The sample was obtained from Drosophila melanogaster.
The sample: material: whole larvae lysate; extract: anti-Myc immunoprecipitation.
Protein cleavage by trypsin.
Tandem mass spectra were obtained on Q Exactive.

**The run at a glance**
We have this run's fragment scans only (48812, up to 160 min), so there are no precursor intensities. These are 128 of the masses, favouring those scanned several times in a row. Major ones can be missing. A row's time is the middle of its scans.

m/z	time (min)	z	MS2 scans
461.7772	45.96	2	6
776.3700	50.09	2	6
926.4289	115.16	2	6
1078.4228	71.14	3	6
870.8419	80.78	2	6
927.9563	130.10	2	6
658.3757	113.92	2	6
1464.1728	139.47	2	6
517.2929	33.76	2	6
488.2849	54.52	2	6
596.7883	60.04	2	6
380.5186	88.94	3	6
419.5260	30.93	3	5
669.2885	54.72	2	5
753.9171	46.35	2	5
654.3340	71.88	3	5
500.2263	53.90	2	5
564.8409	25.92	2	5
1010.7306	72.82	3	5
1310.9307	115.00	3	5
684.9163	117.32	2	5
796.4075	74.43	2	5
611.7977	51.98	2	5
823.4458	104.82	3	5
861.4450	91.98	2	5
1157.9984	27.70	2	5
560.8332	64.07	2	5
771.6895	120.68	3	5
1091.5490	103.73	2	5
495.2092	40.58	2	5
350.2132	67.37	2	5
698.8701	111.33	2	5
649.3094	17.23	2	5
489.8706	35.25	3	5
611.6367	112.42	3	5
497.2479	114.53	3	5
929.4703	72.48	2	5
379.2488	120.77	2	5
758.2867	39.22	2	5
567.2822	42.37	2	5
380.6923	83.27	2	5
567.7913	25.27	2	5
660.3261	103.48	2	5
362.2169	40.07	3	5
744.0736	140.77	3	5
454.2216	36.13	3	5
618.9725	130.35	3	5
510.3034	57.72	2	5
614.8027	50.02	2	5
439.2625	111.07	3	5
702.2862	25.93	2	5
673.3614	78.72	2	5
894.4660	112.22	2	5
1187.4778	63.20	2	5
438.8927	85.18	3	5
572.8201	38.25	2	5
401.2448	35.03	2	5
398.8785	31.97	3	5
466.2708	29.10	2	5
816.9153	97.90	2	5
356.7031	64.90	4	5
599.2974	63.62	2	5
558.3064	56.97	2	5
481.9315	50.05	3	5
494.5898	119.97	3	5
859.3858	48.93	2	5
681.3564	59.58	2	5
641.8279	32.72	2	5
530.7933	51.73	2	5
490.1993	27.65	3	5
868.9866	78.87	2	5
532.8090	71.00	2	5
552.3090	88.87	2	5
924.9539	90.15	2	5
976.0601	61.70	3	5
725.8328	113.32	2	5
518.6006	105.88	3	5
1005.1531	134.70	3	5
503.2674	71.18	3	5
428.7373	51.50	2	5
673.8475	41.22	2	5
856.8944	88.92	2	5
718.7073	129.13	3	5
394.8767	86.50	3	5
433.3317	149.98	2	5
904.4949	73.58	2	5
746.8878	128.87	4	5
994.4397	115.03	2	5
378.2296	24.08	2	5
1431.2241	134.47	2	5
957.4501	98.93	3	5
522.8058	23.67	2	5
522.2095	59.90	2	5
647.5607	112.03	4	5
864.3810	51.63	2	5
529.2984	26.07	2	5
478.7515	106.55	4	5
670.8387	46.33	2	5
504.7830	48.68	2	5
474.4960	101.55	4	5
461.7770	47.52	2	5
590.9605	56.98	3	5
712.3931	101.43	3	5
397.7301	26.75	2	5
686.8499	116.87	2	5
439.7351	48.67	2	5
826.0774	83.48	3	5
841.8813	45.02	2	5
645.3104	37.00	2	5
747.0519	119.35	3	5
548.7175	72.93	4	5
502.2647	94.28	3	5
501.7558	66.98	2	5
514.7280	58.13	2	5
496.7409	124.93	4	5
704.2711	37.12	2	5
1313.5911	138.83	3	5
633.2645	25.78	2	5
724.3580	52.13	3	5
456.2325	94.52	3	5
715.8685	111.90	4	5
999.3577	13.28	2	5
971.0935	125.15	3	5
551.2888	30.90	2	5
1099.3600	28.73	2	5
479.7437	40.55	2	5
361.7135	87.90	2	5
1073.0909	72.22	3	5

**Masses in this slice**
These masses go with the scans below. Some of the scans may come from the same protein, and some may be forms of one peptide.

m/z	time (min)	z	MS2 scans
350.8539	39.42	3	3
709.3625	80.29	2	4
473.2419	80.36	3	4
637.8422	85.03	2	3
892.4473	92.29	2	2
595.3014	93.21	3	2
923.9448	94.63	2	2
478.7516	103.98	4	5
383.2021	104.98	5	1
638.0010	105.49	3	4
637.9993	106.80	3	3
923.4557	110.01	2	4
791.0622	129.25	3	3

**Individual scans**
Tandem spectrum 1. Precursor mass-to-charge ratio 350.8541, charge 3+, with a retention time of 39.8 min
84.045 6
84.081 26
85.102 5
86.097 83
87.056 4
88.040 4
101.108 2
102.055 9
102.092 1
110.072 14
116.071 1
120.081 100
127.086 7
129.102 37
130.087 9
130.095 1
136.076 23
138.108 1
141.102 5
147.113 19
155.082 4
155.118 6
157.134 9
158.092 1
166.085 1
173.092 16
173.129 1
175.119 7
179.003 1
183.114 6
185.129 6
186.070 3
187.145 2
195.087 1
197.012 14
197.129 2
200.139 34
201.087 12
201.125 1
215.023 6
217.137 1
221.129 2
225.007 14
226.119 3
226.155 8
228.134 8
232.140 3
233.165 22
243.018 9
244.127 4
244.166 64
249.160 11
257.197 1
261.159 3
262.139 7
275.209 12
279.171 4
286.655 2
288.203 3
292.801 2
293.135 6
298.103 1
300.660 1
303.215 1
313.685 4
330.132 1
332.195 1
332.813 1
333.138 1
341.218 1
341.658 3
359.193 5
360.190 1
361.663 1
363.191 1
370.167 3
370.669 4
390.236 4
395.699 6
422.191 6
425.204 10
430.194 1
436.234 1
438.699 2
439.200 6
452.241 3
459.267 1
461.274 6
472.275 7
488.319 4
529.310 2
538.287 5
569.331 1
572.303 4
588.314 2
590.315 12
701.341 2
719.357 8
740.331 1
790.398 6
Peaks accounted for:
* 120.08 = Imm-F
* 86.10 = Imm-L/I
* 129.10 = y1-H2O
* 84.08 = Imm-K-NH3
* 233.17 = a2
* 147.11 = y1
* 590.32 = y5
* 275.21 = y2
* 102.06 = Imm-E
* 130.09 = y1-NH3
* 719.36 = y6
* 395.70 = y7++
* 790.40 = y7
* 84.05 = Imm-E-H2O
* 461.27 = y4
* 572.30 = y5-H2O
* 88.04 = Imm-D
* 390.24 = y3
* 261.16 = b2
* 452.24 = y8++
* 286.66 = y5-H2O++
* 101.11 = Imm-K
* 701.34 = y6-H2O
* 257.20 = y2-H2O
* 332.20 = b3
* 138.11 = y2++
* 330.13 = int AEE
Top candidate: FLAEEADKK
Reliability: confident, 99%
Source protein: Tropomyosin-1, isoforms 9A/A/B (Tm1, P06754)

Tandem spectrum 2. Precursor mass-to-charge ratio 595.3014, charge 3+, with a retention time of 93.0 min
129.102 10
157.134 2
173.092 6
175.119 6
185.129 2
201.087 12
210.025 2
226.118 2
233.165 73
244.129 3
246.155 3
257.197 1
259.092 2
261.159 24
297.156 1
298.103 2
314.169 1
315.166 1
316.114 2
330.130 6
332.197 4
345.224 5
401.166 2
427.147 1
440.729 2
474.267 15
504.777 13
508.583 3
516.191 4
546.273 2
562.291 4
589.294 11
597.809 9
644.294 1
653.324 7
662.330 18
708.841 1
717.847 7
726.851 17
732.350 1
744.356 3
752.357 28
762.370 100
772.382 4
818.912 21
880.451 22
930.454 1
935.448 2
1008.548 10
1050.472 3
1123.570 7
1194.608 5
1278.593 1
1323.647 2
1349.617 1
Relative to scan 1, the neutral mass is about 733.34 Da heavier. Recurring here: that scan's b2 and b3. Shifted by that mass, divided by the ion's charge: scan 1's y1 to 880.45 (y7 here), y2 to 1008.55 (y8 here), y2++ to 504.78 (y8++ here), y3 to 1123.57 (y9 here), y4 to 1194.61 (y10 here).
Peaks accounted for:
* 762.37 = y13++
* 233.17 = a2
* 752.36 = y6
* 261.16 = b2
* 880.45 = y7
* 818.91 = y14++
* 662.33 = y11++
* 726.85 = y12++
* 474.27 = y4
* 504.78 = y8++
* 201.09 = int AE
* 589.29 = y5
* 1008.55 = y8
* 597.81 = y10++
* 1123.57 = y9
* 717.85 = y12-H2O++
* 653.32 = y11-H2O++
* 330.13 = int AEE
* 175.12 = y1
* 173.09 = int AE-CO
* 345.22 = y3
* 1194.61 = y10
* 332.20 = b3
* 562.29 = y9++
* 244.13 = int DK
* 508.58 = y13+++
* 246.16 = y2
* 401.17 = int AEEA
* 440.73 = y7++
* 546.27 = y14+++
* 185.13 = int LA
* 157.13 = int LA-CO
* 1323.65 = y11
* 259.09 = int EE
* 298.10 = int EAD-H2O
* 316.11 = int EAD
* 257.20 = int KK
* 315.17 = int ADK
* 314.17 = int LAE
Top candidate: FLAEEADKKYDEVAR
Reliability: confident, 99%
Source protein: Tropomyosin-1, isoforms 9A/A/B (Tm1, P06754)

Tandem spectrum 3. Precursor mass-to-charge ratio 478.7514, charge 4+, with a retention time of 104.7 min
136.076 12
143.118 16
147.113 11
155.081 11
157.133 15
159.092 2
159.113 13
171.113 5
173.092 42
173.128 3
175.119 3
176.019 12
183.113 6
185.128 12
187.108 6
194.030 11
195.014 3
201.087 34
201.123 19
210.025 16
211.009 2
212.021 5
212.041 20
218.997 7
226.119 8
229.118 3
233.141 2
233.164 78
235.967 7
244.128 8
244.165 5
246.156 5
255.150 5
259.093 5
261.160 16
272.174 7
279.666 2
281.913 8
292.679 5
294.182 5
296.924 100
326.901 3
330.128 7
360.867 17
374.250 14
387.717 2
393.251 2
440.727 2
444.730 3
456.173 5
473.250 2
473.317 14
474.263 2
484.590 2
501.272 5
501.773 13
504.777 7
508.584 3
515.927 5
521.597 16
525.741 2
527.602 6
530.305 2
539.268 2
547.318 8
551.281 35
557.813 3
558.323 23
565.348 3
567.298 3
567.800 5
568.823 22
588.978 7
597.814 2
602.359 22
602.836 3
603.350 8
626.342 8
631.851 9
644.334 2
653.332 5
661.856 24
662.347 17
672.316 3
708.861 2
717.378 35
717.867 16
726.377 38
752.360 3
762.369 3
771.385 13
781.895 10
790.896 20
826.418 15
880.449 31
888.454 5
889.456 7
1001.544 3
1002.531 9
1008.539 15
Compared with scan 2, this peptide measures about 128.09 Da heavier. Shared peaks include that scan's b2. Moved by the same mass: scan 2's y2 to 374.25 (y3 here), y3 to 473.32 (y4 here), y4 to 602.36 (y5 here), y5 to 717.38 (y6 here), y6 to 880.45 (y7 here).
Peaks accounted for:
* 233.16 = a2
* 173.09 = int AE-CO
* 726.38 = y12++
* 551.28 = y14+++
* 717.38 = y6
* 201.09 = int AE
* 880.45 = y7
* 661.86 = y11++
* 568.82 = y9++
* 602.36 = y5
* 790.90 = y13++
* 201.12 = int EV-CO
* 143.12 = int VA-CO
* 261.16 = b2
* 717.87 = y12-NH3++
* 826.42 = y14++
* 157.13 = int LA-CO
* 1008.54 = y8
* 374.25 = y3
* 473.32 = y4
* 136.08 = Imm-Y
* 185.13 = int LA
* 147.11 = y1
* 781.90 = y13-H2O++
* 244.13 = int DK
* 626.34 = y10++
* 588.98 = y15+++
* 504.78 = y8++
* 330.13 = int AEE
* 527.60 = y13+++
* 653.33 = y11-NH3++
* 171.11 = int VA
* 292.68 = y5-H2O++
* 259.09 = int EE
* 229.12 = int EV
* 440.73 = y7++
* 484.59 = y12+++
Top candidate: FLAEEADKKYDEVARK
Reliability: confident, 99%
Source protein: Tropomyosin-1, isoforms 9A/A/B (Tm1, P06754)

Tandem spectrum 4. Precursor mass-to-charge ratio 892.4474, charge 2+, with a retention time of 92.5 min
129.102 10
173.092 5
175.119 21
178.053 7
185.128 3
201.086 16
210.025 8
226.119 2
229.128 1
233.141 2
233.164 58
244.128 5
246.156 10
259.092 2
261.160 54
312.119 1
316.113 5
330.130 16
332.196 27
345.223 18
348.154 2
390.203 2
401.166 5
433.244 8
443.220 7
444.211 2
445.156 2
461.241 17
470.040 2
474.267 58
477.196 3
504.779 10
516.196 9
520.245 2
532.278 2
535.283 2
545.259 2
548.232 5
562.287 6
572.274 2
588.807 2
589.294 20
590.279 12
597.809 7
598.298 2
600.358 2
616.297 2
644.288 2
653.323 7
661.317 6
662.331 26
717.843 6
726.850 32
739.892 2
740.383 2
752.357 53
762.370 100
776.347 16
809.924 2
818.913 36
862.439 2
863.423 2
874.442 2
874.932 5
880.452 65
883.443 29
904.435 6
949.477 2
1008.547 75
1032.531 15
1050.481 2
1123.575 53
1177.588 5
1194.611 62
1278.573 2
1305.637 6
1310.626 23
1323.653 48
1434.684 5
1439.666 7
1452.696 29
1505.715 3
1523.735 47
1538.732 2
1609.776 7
The same neutral mass as scan 2, in a different charge state. Recurring here: scan 2's y9++, y10, y10++, y11, y11++, y12++, y13++ and y14++.
Peaks accounted for:
* 762.37 = y13++
* 1008.55 = y8
* 880.45 = y7
* 1194.61 = y10
* 233.16 = a2
* 474.27 = y4
* 261.16 = b2
* 752.36 = y6
* 1123.58 = y9
* 1323.65 = y11
* 1523.74 = y13
* 818.91 = y14++
* 726.85 = y12++
* 883.44 = p-H2O++
* 1452.70 = y12
* 332.20 = b3
* 662.33 = y11++
* 1310.63 = b11
* 175.12 = y1
* 589.29 = y5
* 345.22 = y3
* 461.24 = b4
* 201.09 = int AE
* 776.35 = b7
* 330.13 = int AEE
* 1032.53 = b9
* 590.28 = b5
* 504.78 = y8++
* 246.16 = y2
* 433.24 = a4
* 597.81 = y10++
* 1439.67 = b12
* 653.32 = y11-H2O++
* 1609.78 = b14
* 562.29 = y9++
* 1305.64 = y11-H2O
* 717.84 = y12-H2O++
* 661.32 = b6
* 904.44 = b8
* 1434.68 = y12-H2O
* 1177.59 = b10-H2O
* 401.17 = int AEEA
* 244.13 = int DK
* 173.09 = int AE-CO
* 316.11 = int EAD
* 1505.72 = y13-H2O
* 185.13 = int LA
* 862.44 = y7-H2O
* 445.16 = int EEAD
* 572.27 = b5-H2O
* 444.21 = b8-NH3++
* 1538.73 = b13
* 863.42 = y7-NH3
* 259.09 = int EE
* 598.30 = b10++
* 588.81 = y10-H2O++
* 229.13 = y2-NH3
* 312.12 = int AEE-H2O
Top candidate: FLAEEADKKYDEVAR
Reliability: confident, 99%
Source protein: Tropomyosin-1, isoforms 9A/A/B (Tm1, P06754)

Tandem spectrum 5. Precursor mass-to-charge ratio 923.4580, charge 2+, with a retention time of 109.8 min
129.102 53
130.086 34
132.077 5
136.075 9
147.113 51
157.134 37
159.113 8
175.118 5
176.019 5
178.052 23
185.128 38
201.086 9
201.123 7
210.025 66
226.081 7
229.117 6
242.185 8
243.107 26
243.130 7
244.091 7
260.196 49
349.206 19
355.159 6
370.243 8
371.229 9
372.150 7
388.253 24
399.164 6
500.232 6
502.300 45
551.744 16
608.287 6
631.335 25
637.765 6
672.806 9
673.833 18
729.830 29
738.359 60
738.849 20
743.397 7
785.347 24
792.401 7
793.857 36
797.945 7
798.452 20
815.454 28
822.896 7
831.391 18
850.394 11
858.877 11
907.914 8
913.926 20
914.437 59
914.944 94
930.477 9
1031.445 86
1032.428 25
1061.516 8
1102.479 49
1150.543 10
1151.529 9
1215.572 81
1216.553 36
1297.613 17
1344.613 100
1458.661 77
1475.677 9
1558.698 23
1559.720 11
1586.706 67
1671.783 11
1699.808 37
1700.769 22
Peaks accounted for:
* 1344.61 = b12
* 914.94 = p-NH3++
* 1031.45 = b9
* 1215.57 = b11
* 1458.66 = b13
* 1586.71 = b14
* 738.36 = y12++
* 914.44 = p-H2O++
* 129.10 = y1-H2O
* 147.11 = y1
* 260.20 = y2
* 1102.48 = b10
* 502.30 = y4
* 185.13 = b2
* 157.13 = a2
* 1699.81 = b15
* 793.86 = b14++
* 130.09 = y1-NH3
* 729.83 = b13++
* 815.45 = y7
* 243.11 = int NQ
* 631.34 = y5
* 785.35 = b14-NH3++
* 388.25 = y3
* 673.83 = y11++
* 831.39 = y14++
* 551.74 = b10++
* 850.39 = b15++
* 371.23 = y3-NH3
* 672.81 = b12++
* 930.48 = y8
* 370.24 = y3-H2O
* 1061.52 = y9
* 242.19 = y2-H2O
* 372.15 = int ENQ
* 244.09 = int EN
* 226.08 = int EN-H2O
* 500.23 = b5
* 608.29 = b11++
Top candidate: ALADEERMDALENQLK
Reliability: confident, 99%
Source protein: Tropomyosin-1, isoforms 9A/A/B (Tm1, P06754)

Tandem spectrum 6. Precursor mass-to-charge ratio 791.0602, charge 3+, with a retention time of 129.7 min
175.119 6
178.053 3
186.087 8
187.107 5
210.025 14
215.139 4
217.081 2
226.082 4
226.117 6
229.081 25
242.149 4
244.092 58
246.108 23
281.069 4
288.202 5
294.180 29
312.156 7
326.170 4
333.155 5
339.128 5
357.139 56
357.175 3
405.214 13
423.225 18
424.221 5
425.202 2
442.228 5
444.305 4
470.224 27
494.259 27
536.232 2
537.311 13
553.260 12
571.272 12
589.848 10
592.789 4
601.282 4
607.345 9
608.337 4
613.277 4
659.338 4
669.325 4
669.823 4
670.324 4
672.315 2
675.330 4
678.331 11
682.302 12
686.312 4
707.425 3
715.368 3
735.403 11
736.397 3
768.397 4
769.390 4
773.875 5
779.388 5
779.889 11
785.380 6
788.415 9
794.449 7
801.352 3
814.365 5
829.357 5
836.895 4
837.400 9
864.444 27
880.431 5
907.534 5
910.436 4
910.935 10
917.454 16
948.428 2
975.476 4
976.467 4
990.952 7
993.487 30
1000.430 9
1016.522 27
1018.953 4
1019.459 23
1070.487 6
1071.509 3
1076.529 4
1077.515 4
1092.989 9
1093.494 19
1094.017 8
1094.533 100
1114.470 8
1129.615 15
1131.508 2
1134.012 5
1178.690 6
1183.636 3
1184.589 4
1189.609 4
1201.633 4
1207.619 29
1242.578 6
Peaks accounted for:
* 1016.52 = y8
* 917.45 = y7
* 1129.62 = y9
* 678.33 = b12++
* 788.42 = y6
* 1000.43 = b9
* 1114.47 = b10
* 175.12 = y1
* 785.38 = p-NH3+++
* 1242.58 = b11
* 288.20 = y2
* 814.37 = b7
* 670.32 = b12-NH3++ iso1
* 675.33 = y5
* 669.82 = b12-NH3++
* 613.28 = b11-NH3++
* 669.33 = b12-H2O++
* 686.31 = b6
Top candidate: AEERAEQGENKIVELEEELR
Reliability: probable, 90%
Source protein: Tropomyosin-1, isoforms 9A/A/B (Tm1, P06754)

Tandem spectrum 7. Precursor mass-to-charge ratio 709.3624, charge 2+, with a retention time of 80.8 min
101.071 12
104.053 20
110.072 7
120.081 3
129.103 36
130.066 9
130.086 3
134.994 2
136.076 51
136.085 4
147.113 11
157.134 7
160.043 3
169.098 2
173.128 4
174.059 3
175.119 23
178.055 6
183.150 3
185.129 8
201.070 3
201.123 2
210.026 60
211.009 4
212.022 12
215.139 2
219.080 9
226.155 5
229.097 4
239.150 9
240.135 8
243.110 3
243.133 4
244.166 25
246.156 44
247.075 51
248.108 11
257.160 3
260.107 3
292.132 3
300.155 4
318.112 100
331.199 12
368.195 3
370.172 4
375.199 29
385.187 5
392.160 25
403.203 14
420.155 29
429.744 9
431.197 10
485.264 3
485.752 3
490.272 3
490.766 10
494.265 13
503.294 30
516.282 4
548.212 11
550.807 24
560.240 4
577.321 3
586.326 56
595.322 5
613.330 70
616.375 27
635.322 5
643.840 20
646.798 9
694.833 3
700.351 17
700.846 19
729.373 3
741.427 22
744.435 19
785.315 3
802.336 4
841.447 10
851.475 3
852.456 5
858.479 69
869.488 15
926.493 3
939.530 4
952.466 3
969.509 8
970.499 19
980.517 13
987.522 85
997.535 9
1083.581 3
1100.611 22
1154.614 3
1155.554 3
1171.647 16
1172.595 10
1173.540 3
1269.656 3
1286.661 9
Peaks accounted for:
* 318.11 = b3
* 987.52 = y8
* 858.48 = y7
* 586.33 = y10++
* 247.08 = b2
* 246.16 = y2
* 503.29 = y4
* 375.20 = y3
* 616.38 = y5
* 550.81 = y9++
* 175.12 = y1
* 1100.61 = y9
* 104.05 = Imm-M
* 643.84 = y11++
* 700.85 = p-NH3++
* 744.44 = y6
* 970.50 = y8-NH3
* 700.35 = p-H2O++
* 1171.65 = y10
* 403.20 = a4
* 494.27 = y8++
* 101.07 = Imm-Q
* 841.45 = y7-NH3
* 431.20 = b4
* 1286.66 = y11
* 429.74 = y7++
* 219.08 = a2
* 185.13 = int AL
* 969.51 = y8-H2O
* 157.13 = int AL-CO
* 635.32 = y11-NH3++
* 243.13 = int LE
* 300.16 = int DAL
* 560.24 = b5
* 802.34 = b7
* 485.26 = y8-H2O++
* 785.32 = b7-NH3
* 243.11 = int NQ
* 1083.58 = y9-NH3
* 1154.61 = y10-NH3
* 1269.66 = y11-NH3
* 577.32 = y10-H2O++
* 485.75 = y8-NH3++
* 215.14 = int LE-CO
Top candidate: MDALENQLKEAR
Reliability: confident, 99%
Source protein: Tropomyosin-1, isoforms 9A/A/B (Tm1, P06754)

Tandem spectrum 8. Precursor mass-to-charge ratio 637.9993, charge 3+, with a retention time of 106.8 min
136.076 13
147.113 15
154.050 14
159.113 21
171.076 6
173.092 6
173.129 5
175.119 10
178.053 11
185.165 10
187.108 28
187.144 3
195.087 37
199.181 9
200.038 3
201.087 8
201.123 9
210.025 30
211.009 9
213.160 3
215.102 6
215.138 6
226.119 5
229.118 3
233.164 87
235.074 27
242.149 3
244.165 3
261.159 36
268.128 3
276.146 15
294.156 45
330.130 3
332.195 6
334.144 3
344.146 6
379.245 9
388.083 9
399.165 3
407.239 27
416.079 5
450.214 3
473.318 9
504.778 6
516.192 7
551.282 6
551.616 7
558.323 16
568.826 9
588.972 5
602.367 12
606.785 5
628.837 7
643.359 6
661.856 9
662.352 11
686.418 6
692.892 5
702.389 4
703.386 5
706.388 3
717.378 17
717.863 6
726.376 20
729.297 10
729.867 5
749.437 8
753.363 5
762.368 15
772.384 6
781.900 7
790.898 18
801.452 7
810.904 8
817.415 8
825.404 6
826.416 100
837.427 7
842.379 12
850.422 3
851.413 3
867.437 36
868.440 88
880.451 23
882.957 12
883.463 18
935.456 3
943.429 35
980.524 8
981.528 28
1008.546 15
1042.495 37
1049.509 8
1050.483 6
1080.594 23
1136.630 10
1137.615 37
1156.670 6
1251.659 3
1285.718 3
The same neutral mass as scan 3, at another charge, but 2 min later. Recurring here: that scan's y8++, y9++, y11++, y12++, y13++, y14++, y14+++ and y15+++.
Peaks accounted for:
* 826.42 = y14++
* 233.16 = a2
* 261.16 = b2
* 880.45 = y7
* 726.38 = y12++
* 883.46 = y15++ iso1
* 790.90 = y13++
* 1008.55 = y8
* 147.11 = y1
* 136.08 = Imm-Y
* 882.96 = y15++
* 602.37 = y5
* 1136.63 = y9
* 568.83 = y9++
* 661.86 = y11++
* 473.32 = y4
* 817.42 = y14-H2O++
* 781.90 = y13-H2O++
* 551.62 = y14+++ iso1
* 504.78 = y8++
* 344.15 = int DEV
* 332.20 = b3
* 551.28 = y14+++
* 717.86 = y12-NH3++
* 588.97 = y15+++
* 1251.66 = y10
* 330.13 = int AEE
Top candidate: FLAEEADKKYDEVARK
Reliability: confident, 99%
Source protein: Tropomyosin-1, isoforms 9A/A/B (Tm1, P06754)

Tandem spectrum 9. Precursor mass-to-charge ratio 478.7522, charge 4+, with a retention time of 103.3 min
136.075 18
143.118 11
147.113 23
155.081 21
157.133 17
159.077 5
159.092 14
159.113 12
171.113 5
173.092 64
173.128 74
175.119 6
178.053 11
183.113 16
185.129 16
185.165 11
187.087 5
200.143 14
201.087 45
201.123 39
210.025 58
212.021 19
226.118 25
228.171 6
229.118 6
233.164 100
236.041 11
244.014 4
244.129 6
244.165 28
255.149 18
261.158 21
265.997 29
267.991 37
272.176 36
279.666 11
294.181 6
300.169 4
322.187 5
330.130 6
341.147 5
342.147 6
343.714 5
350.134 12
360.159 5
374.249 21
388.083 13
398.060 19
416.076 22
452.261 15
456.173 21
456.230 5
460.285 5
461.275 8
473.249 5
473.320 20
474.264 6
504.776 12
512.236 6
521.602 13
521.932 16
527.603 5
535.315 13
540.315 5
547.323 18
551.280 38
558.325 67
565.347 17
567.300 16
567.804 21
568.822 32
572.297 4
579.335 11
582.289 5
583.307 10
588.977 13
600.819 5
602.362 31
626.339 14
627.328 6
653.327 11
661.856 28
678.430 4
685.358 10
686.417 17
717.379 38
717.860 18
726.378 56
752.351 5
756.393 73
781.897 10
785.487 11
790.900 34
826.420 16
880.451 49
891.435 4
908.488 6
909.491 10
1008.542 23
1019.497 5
Same precursor as scan 3. Shared peaks include that scan's y10++, y11++, y12++, y13++, y13+++, y14++, y14+++ and y15+++.
Peaks accounted for:
* 233.16 = a2
* 726.38 = y12++
* 880.45 = y7
* 551.28 = y14+++
* 717.38 = y6
* 790.90 = y13++
* 568.82 = y9++
* 602.36 = y5
* 661.86 = y11++
* 1008.54 = y8
* 147.11 = y1
* 374.25 = y3
* 261.16 = b2
* 473.32 = y4
* 136.08 = Imm-Y
* 717.86 = y12-NH3++
* 826.42 = y14++
* 626.34 = y10++
* 588.98 = y15+++
* 504.78 = y8++
* 781.90 = y13-H2O++
* 330.13 = int AEE
* 527.60 = y13+++
Top candidate: FLAEEADKKYDEVARK
Reliability: confident, 99%
Source protein: Tropomyosin-1, isoforms 9A/A/B (Tm1, P06754)

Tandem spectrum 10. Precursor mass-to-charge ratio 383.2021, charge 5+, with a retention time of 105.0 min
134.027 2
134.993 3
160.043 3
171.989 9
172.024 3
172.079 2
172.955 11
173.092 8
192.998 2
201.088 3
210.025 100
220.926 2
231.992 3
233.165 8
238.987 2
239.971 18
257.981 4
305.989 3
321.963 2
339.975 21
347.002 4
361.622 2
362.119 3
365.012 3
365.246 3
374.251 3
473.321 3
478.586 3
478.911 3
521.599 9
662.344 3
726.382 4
The same neutral mass as scan 3, in a different charge state and at about the same time. The peaks in common include scan 3's y3, y4 and y12++.
Peaks accounted for:
* 233.17 = a2
* 726.38 = y12++
* 374.25 = y3
* 473.32 = y4
Top candidate: FLAEEADKKYDEVARK
Reliability: possible, 60%
Source protein: Tropomyosin-1, isoforms 9A/A/B (Tm1, P06754), if the peptide is right

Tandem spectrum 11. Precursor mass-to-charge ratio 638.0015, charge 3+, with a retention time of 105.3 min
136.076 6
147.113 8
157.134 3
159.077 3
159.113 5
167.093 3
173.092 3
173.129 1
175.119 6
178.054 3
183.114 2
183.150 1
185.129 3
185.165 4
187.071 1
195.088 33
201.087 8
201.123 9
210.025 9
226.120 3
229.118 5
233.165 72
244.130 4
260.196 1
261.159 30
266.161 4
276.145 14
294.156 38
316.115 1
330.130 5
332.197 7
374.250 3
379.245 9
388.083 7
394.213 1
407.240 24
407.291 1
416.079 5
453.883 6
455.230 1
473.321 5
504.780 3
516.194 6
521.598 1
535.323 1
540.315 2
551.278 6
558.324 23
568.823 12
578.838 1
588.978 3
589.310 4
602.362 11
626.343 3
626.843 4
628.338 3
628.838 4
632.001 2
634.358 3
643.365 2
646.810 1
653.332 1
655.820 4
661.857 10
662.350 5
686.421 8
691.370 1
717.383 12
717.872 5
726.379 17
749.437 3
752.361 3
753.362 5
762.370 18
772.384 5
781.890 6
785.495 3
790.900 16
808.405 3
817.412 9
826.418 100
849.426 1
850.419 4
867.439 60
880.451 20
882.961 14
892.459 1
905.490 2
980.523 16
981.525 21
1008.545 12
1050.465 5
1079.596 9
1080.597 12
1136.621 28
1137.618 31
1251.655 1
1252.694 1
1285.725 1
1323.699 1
Same neutral mass as scan 9, in a different charge state, but 2 min later. Recurring here: scan 9's y9++, y10++, y11++, y12++, y13++, y14++, y14+++ and y15+++.
Peaks accounted for:
* 826.42 = y14++
* 233.17 = a2
* 261.16 = b2
* 880.45 = y7
* 726.38 = y12++
* 790.90 = y13++
* 882.96 = y15++
* 717.38 = y6
* 1008.55 = y8
* 568.82 = y9++
* 602.36 = y5
* 661.86 = y11++
* 201.12 = int EV-CO
* 817.41 = y14-H2O++
* 147.11 = y1
* 201.09 = int AE
* 332.20 = b3
* 551.28 = y14+++
* 781.89 = y13-H2O++
* 136.08 = Imm-Y
* 229.12 = int EV
* 330.13 = int AEE
* 717.87 = y12-NH3++
* 473.32 = y4
* 589.31 = y15+++ iso1
* 626.84 = y10++ iso1
* 244.13 = int DK
* 655.82 = b11++
* 173.09 = int AE-CO
* 159.08 = int AD-CO
* 588.98 = y15+++
* 504.78 = y8++
* 185.13 = int LA
* 374.25 = y3
* 626.34 = y10++
* 157.13 = int LA-CO
* 632.00 = p-H2O+++
* 1251.66 = y10
* 316.12 = int EAD
* 646.81 = b11-H2O++
* 187.07 = int AD
Top candidate: FLAEEADKKYDEVARK
Reliability: confident, 99%
Source protein: Tropomyosin-1, isoforms 9A/A/B (Tm1, P06754)

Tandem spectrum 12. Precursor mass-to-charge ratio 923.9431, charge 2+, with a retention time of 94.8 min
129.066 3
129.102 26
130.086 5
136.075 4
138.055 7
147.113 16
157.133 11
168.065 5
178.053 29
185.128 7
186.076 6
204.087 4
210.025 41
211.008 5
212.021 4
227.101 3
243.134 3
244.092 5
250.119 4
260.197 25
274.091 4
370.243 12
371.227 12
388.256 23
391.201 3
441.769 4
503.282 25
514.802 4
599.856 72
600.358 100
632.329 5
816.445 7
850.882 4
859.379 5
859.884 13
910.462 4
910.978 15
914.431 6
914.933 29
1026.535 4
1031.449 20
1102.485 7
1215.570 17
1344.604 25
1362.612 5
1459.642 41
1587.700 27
Compared with scan 5, this peptide measures about 0.97 Da heavier. The peaks in common include that scan's b2, b9, b10, b11, b12, y1, y2 and y3. Shifted by that mass, divided by the ion's charge: that scan's b13 to 1459.64, b14 to 1587.70, b15++ to 850.88, y4 to 503.28.
Peaks accounted for:
* 1459.64 = b13
* 914.93 = p-H2O++
* 1587.70 = b14
* 129.10 = y1-H2O
* 260.20 = y2
* 1344.60 = b12
* 503.28 = y4
* 388.26 = y3
* 1031.45 = b9
* 1215.57 = b11
* 147.11 = y1
* 371.23 = y3-NH3
* 370.24 = y3-H2O
* 157.13 = a2
* 185.13 = b2
* 1102.49 = b10
* 816.45 = y7
* 632.33 = y5
* 244.09 = int N[Deamidated]Q
* 130.09 = y1-NH3
* 850.88 = b15++
* 243.13 = int LE
Top candidate: ALADEERMDALEN[Deamidated]QLK
Reliability: confident, 99%
Source protein: Tropomyosin-1, isoforms 9A/A/B (Tm1, P06754)

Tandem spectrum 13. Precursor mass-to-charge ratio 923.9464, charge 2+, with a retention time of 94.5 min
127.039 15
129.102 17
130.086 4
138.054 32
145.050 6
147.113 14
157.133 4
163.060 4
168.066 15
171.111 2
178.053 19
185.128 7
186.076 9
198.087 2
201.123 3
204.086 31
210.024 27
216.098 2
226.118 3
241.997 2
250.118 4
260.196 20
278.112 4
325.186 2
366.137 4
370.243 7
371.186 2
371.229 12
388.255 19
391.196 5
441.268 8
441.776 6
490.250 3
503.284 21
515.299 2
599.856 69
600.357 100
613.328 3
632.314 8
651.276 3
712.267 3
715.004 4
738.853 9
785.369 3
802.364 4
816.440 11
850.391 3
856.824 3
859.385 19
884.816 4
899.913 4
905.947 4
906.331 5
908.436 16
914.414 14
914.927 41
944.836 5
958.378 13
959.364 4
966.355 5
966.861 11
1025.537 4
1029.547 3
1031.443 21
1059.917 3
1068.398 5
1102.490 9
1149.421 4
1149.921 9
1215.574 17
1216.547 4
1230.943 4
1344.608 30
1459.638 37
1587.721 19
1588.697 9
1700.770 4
The same precursor as scan 12 and at about the same time. The peaks in common include scan 12's b12, b13, b14, y1, y2, y3, y4 and y7.
Peaks accounted for:
* 914.93 = p-H2O++
* 1459.64 = b13
* 1344.61 = b12
* 1031.44 = b9
* 503.28 = y4
* 260.20 = y2
* 388.26 = y3
* 1587.72 = b14
* 1215.57 = b11
* 129.10 = y1-H2O
* 147.11 = y1
* 371.23 = y3-NH3
* 816.44 = y7
* 738.85 = y12++
* 1102.49 = b10
* 632.31 = y5
* 185.13 = b2
* 370.24 = y3-H2O
* 130.09 = y1-NH3
* 1700.77 = b15
* 157.13 = a2
* 785.37 = b7
* 371.19 = b4
Top candidate: ALADEERMDALEN[Deamidated]QLK
Reliability: confident, 99%
Source protein: Tropomyosin-1, isoforms 9A/A/B (Tm1, P06754)

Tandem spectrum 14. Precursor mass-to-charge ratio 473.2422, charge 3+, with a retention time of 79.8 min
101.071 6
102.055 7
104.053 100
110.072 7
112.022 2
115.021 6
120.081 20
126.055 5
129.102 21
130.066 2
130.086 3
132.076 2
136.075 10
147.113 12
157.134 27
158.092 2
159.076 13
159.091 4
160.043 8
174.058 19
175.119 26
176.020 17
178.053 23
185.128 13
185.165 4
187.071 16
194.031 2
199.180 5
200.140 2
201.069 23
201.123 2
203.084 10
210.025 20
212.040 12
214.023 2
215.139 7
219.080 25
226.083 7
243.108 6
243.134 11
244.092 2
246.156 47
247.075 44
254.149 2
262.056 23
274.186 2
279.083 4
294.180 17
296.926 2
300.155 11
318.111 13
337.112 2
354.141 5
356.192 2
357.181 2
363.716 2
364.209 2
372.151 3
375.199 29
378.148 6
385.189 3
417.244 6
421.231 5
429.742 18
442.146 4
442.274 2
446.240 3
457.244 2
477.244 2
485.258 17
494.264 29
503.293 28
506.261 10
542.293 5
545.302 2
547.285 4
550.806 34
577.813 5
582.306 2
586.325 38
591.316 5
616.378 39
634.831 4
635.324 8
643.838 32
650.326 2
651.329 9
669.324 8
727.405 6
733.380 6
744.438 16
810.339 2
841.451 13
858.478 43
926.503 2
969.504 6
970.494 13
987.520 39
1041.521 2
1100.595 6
The same neutral mass as scan 7, at another charge. Recurring here: scan 7's y7, y7++, y8, y8++, y9, y9++, y10++ and y11++.
Peaks accounted for:
* 104.05 = Imm-M
* 246.16 = y2
* 247.08 = b2
* 858.48 = y7
* 987.52 = y8
* 616.38 = y5
* 586.33 = y10++
* 550.81 = y9++
* 643.84 = y11++
* 494.26 = y8++
* 375.20 = y3
* 503.29 = y4
* 157.13 = int AL-CO
* 175.12 = y1
* 219.08 = a2
* 429.74 = y7++
* 485.26 = y8-H2O++
* 187.07 = int DA
* 744.44 = y6
* 185.13 = int AL
* 318.11 = b3
* 970.49 = y8-NH3
* 841.45 = y7-NH3
* 159.08 = int DA-CO
* 243.13 = int LE
* 300.16 = int DAL
* 635.32 = y11-NH3++
* 215.14 = int LE-CO
* 102.06 = Imm-E
* 226.08 = int EN-H2O
* 243.11 = int NQ
* 101.07 = Imm-Q
* 727.41 = y6-NH3
* 1100.60 = y9
* 969.50 = y8-H2O
* 354.14 = int ENQ-H2O
* 542.29 = y9-NH3++
* 421.23 = y7-NH3++
* 577.81 = y10-NH3++
* 634.83 = y11-H2O++
* 372.15 = int ENQ
* 244.09 = int EN
* 356.19 = int NQL
* 364.21 = y6-NH3++
* 363.72 = y6-H2O++
* 158.09 = y1-NH3
Top candidate: MDALENQLKEAR
Reliability: confident, 99%
Source protein: Tropomyosin-1, isoforms 9A/A/B (Tm1, P06754)

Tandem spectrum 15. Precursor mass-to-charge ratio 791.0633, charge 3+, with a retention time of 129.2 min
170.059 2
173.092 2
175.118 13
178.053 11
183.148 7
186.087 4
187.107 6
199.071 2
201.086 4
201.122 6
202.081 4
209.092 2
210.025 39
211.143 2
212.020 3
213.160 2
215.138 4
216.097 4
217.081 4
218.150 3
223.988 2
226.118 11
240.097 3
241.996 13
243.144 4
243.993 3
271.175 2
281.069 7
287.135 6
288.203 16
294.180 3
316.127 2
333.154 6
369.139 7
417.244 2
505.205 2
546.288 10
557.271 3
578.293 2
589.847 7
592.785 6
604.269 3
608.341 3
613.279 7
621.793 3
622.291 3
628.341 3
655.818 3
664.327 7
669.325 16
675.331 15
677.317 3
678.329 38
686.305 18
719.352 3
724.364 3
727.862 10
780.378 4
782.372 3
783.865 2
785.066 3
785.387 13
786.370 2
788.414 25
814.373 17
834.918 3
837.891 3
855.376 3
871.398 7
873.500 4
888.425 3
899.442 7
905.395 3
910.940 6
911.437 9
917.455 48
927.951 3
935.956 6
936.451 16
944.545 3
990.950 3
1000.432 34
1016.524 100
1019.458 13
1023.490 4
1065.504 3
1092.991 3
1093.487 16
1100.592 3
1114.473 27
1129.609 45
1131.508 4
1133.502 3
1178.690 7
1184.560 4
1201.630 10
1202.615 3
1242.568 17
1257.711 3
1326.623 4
The same precursor as scan 6 and at about the same time. The peaks in common include that scan's b12++, y1, y2, y5, y6, y7, y8 and y9.
Peaks accounted for:
* 1016.52 = y8
* 917.46 = y7
* 1129.61 = y9
* 678.33 = b12++
* 1000.43 = b9
* 1114.47 = b10
* 788.41 = y6
* 686.31 = b6
* 814.37 = b7
* 1242.57 = b11
* 288.20 = y2
* 669.33 = b12-H2O++
* 675.33 = y5
* 785.39 = p-NH3+++
* 175.12 = y1
* 727.86 = b13++
* 546.29 = y4
* 613.28 = b11-NH3++
* 871.40 = b8
* 899.44 = y7-H2O
* 243.14 = int NK
* 186.09 = int QG
* 201.09 = b2
* 785.07 = p-H2O+++
* 834.92 = y14-NH3++
* 622.29 = b11++ iso1
* 1257.71 = y10
* 621.79 = b11++
* 724.36 = y18+++
* 557.27 = b5
* 719.35 = b13-NH3++
* 786.37 = a7
* 417.24 = y3
* 173.09 = a2
* 783.87 = b14-NH3++
* 213.16 = int IV
* 271.18 = y2-NH3
Top candidate: AEERAEQGENKIVELEEELR
Reliability: confident, 99%
Source protein: Tropomyosin-1, isoforms 9A/A/B (Tm1, P06754)

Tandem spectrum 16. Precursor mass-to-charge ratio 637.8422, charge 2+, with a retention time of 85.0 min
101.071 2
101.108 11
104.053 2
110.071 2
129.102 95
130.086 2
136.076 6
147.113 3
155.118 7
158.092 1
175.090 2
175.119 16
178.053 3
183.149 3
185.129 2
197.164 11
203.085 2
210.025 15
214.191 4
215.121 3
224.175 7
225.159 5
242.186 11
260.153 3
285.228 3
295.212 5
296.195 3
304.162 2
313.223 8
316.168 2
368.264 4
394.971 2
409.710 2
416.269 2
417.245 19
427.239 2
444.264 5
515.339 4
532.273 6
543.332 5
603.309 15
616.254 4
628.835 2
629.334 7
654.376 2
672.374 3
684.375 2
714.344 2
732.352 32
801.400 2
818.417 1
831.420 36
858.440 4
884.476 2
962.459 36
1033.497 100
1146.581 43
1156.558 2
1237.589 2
Peaks accounted for:
* 1033.50 = y9
* 1146.58 = y10
* 962.46 = y8
* 831.42 = y7
* 732.35 = y6
* 417.25 = y3
* 175.12 = y1
* 603.31 = y5
* 242.19 = b2
* 101.11 = a1
* 313.22 = b3
* 629.33 = p-NH3++
* 224.18 = b2-H2O
* 532.27 = y4
* 444.26 = b4
* 543.33 = b5
* 295.21 = b3-H2O
* 225.16 = b2-NH3
* 858.44 = b8
* 515.34 = a5
* 214.19 = a2
* 296.20 = b3-NH3
* 285.23 = a3
* 672.37 = b6
* 185.13 = int LA
* 628.84 = p-H2O++
* 203.09 = int AM
* 104.05 = Imm-M
* 416.27 = a4
* 714.34 = y6-H2O
* 316.17 = int LAM
* 175.09 = int AM-CO
* 427.24 = b4-NH3
* 304.16 = y2
* 158.09 = y1-NH3
Top candidate: KLAMVEADLER
Reliability: confident, 99%
Source protein: Tropomyosin-1, isoforms 9A/A/B (Tm1, P06754)

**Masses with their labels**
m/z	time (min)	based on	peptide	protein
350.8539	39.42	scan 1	FLAEEADKK	Tm1
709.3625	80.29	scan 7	MDALENQLKEAR	Tm1
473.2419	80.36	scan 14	MDALENQLKEAR	Tm1
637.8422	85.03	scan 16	KLAMVEADLER	Tm1
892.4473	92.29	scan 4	FLAEEADKKYDEVAR	Tm1
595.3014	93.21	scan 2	FLAEEADKKYDEVAR	Tm1
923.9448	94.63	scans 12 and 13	ALADEERMDALEN[Deamidated]QLK	Tm1
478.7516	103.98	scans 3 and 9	FLAEEADKKYDEVARK	Tm1
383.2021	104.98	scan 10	FLAEEADKKYDEVARK (uncertain)	Tm1, if the peptide is right
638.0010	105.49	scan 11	FLAEEADKKYDEVARK	Tm1
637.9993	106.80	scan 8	FLAEEADKKYDEVARK	Tm1
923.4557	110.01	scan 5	ALADEERMDALENQLK	Tm1
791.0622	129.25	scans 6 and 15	AEERAEQGENKIVELEEELR	Tm1

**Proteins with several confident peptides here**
- Scans 1, 2, 3, 4, 5, 6, 7, 8, 9, 11, 12, 13, 14, 15 and 16: 7 peptides of Tropomyosin-1, isoforms 9A/A/B (Tm1, P06754). These scans cover residues 188-252 of its 339 residues. Scan 10 may belong here too.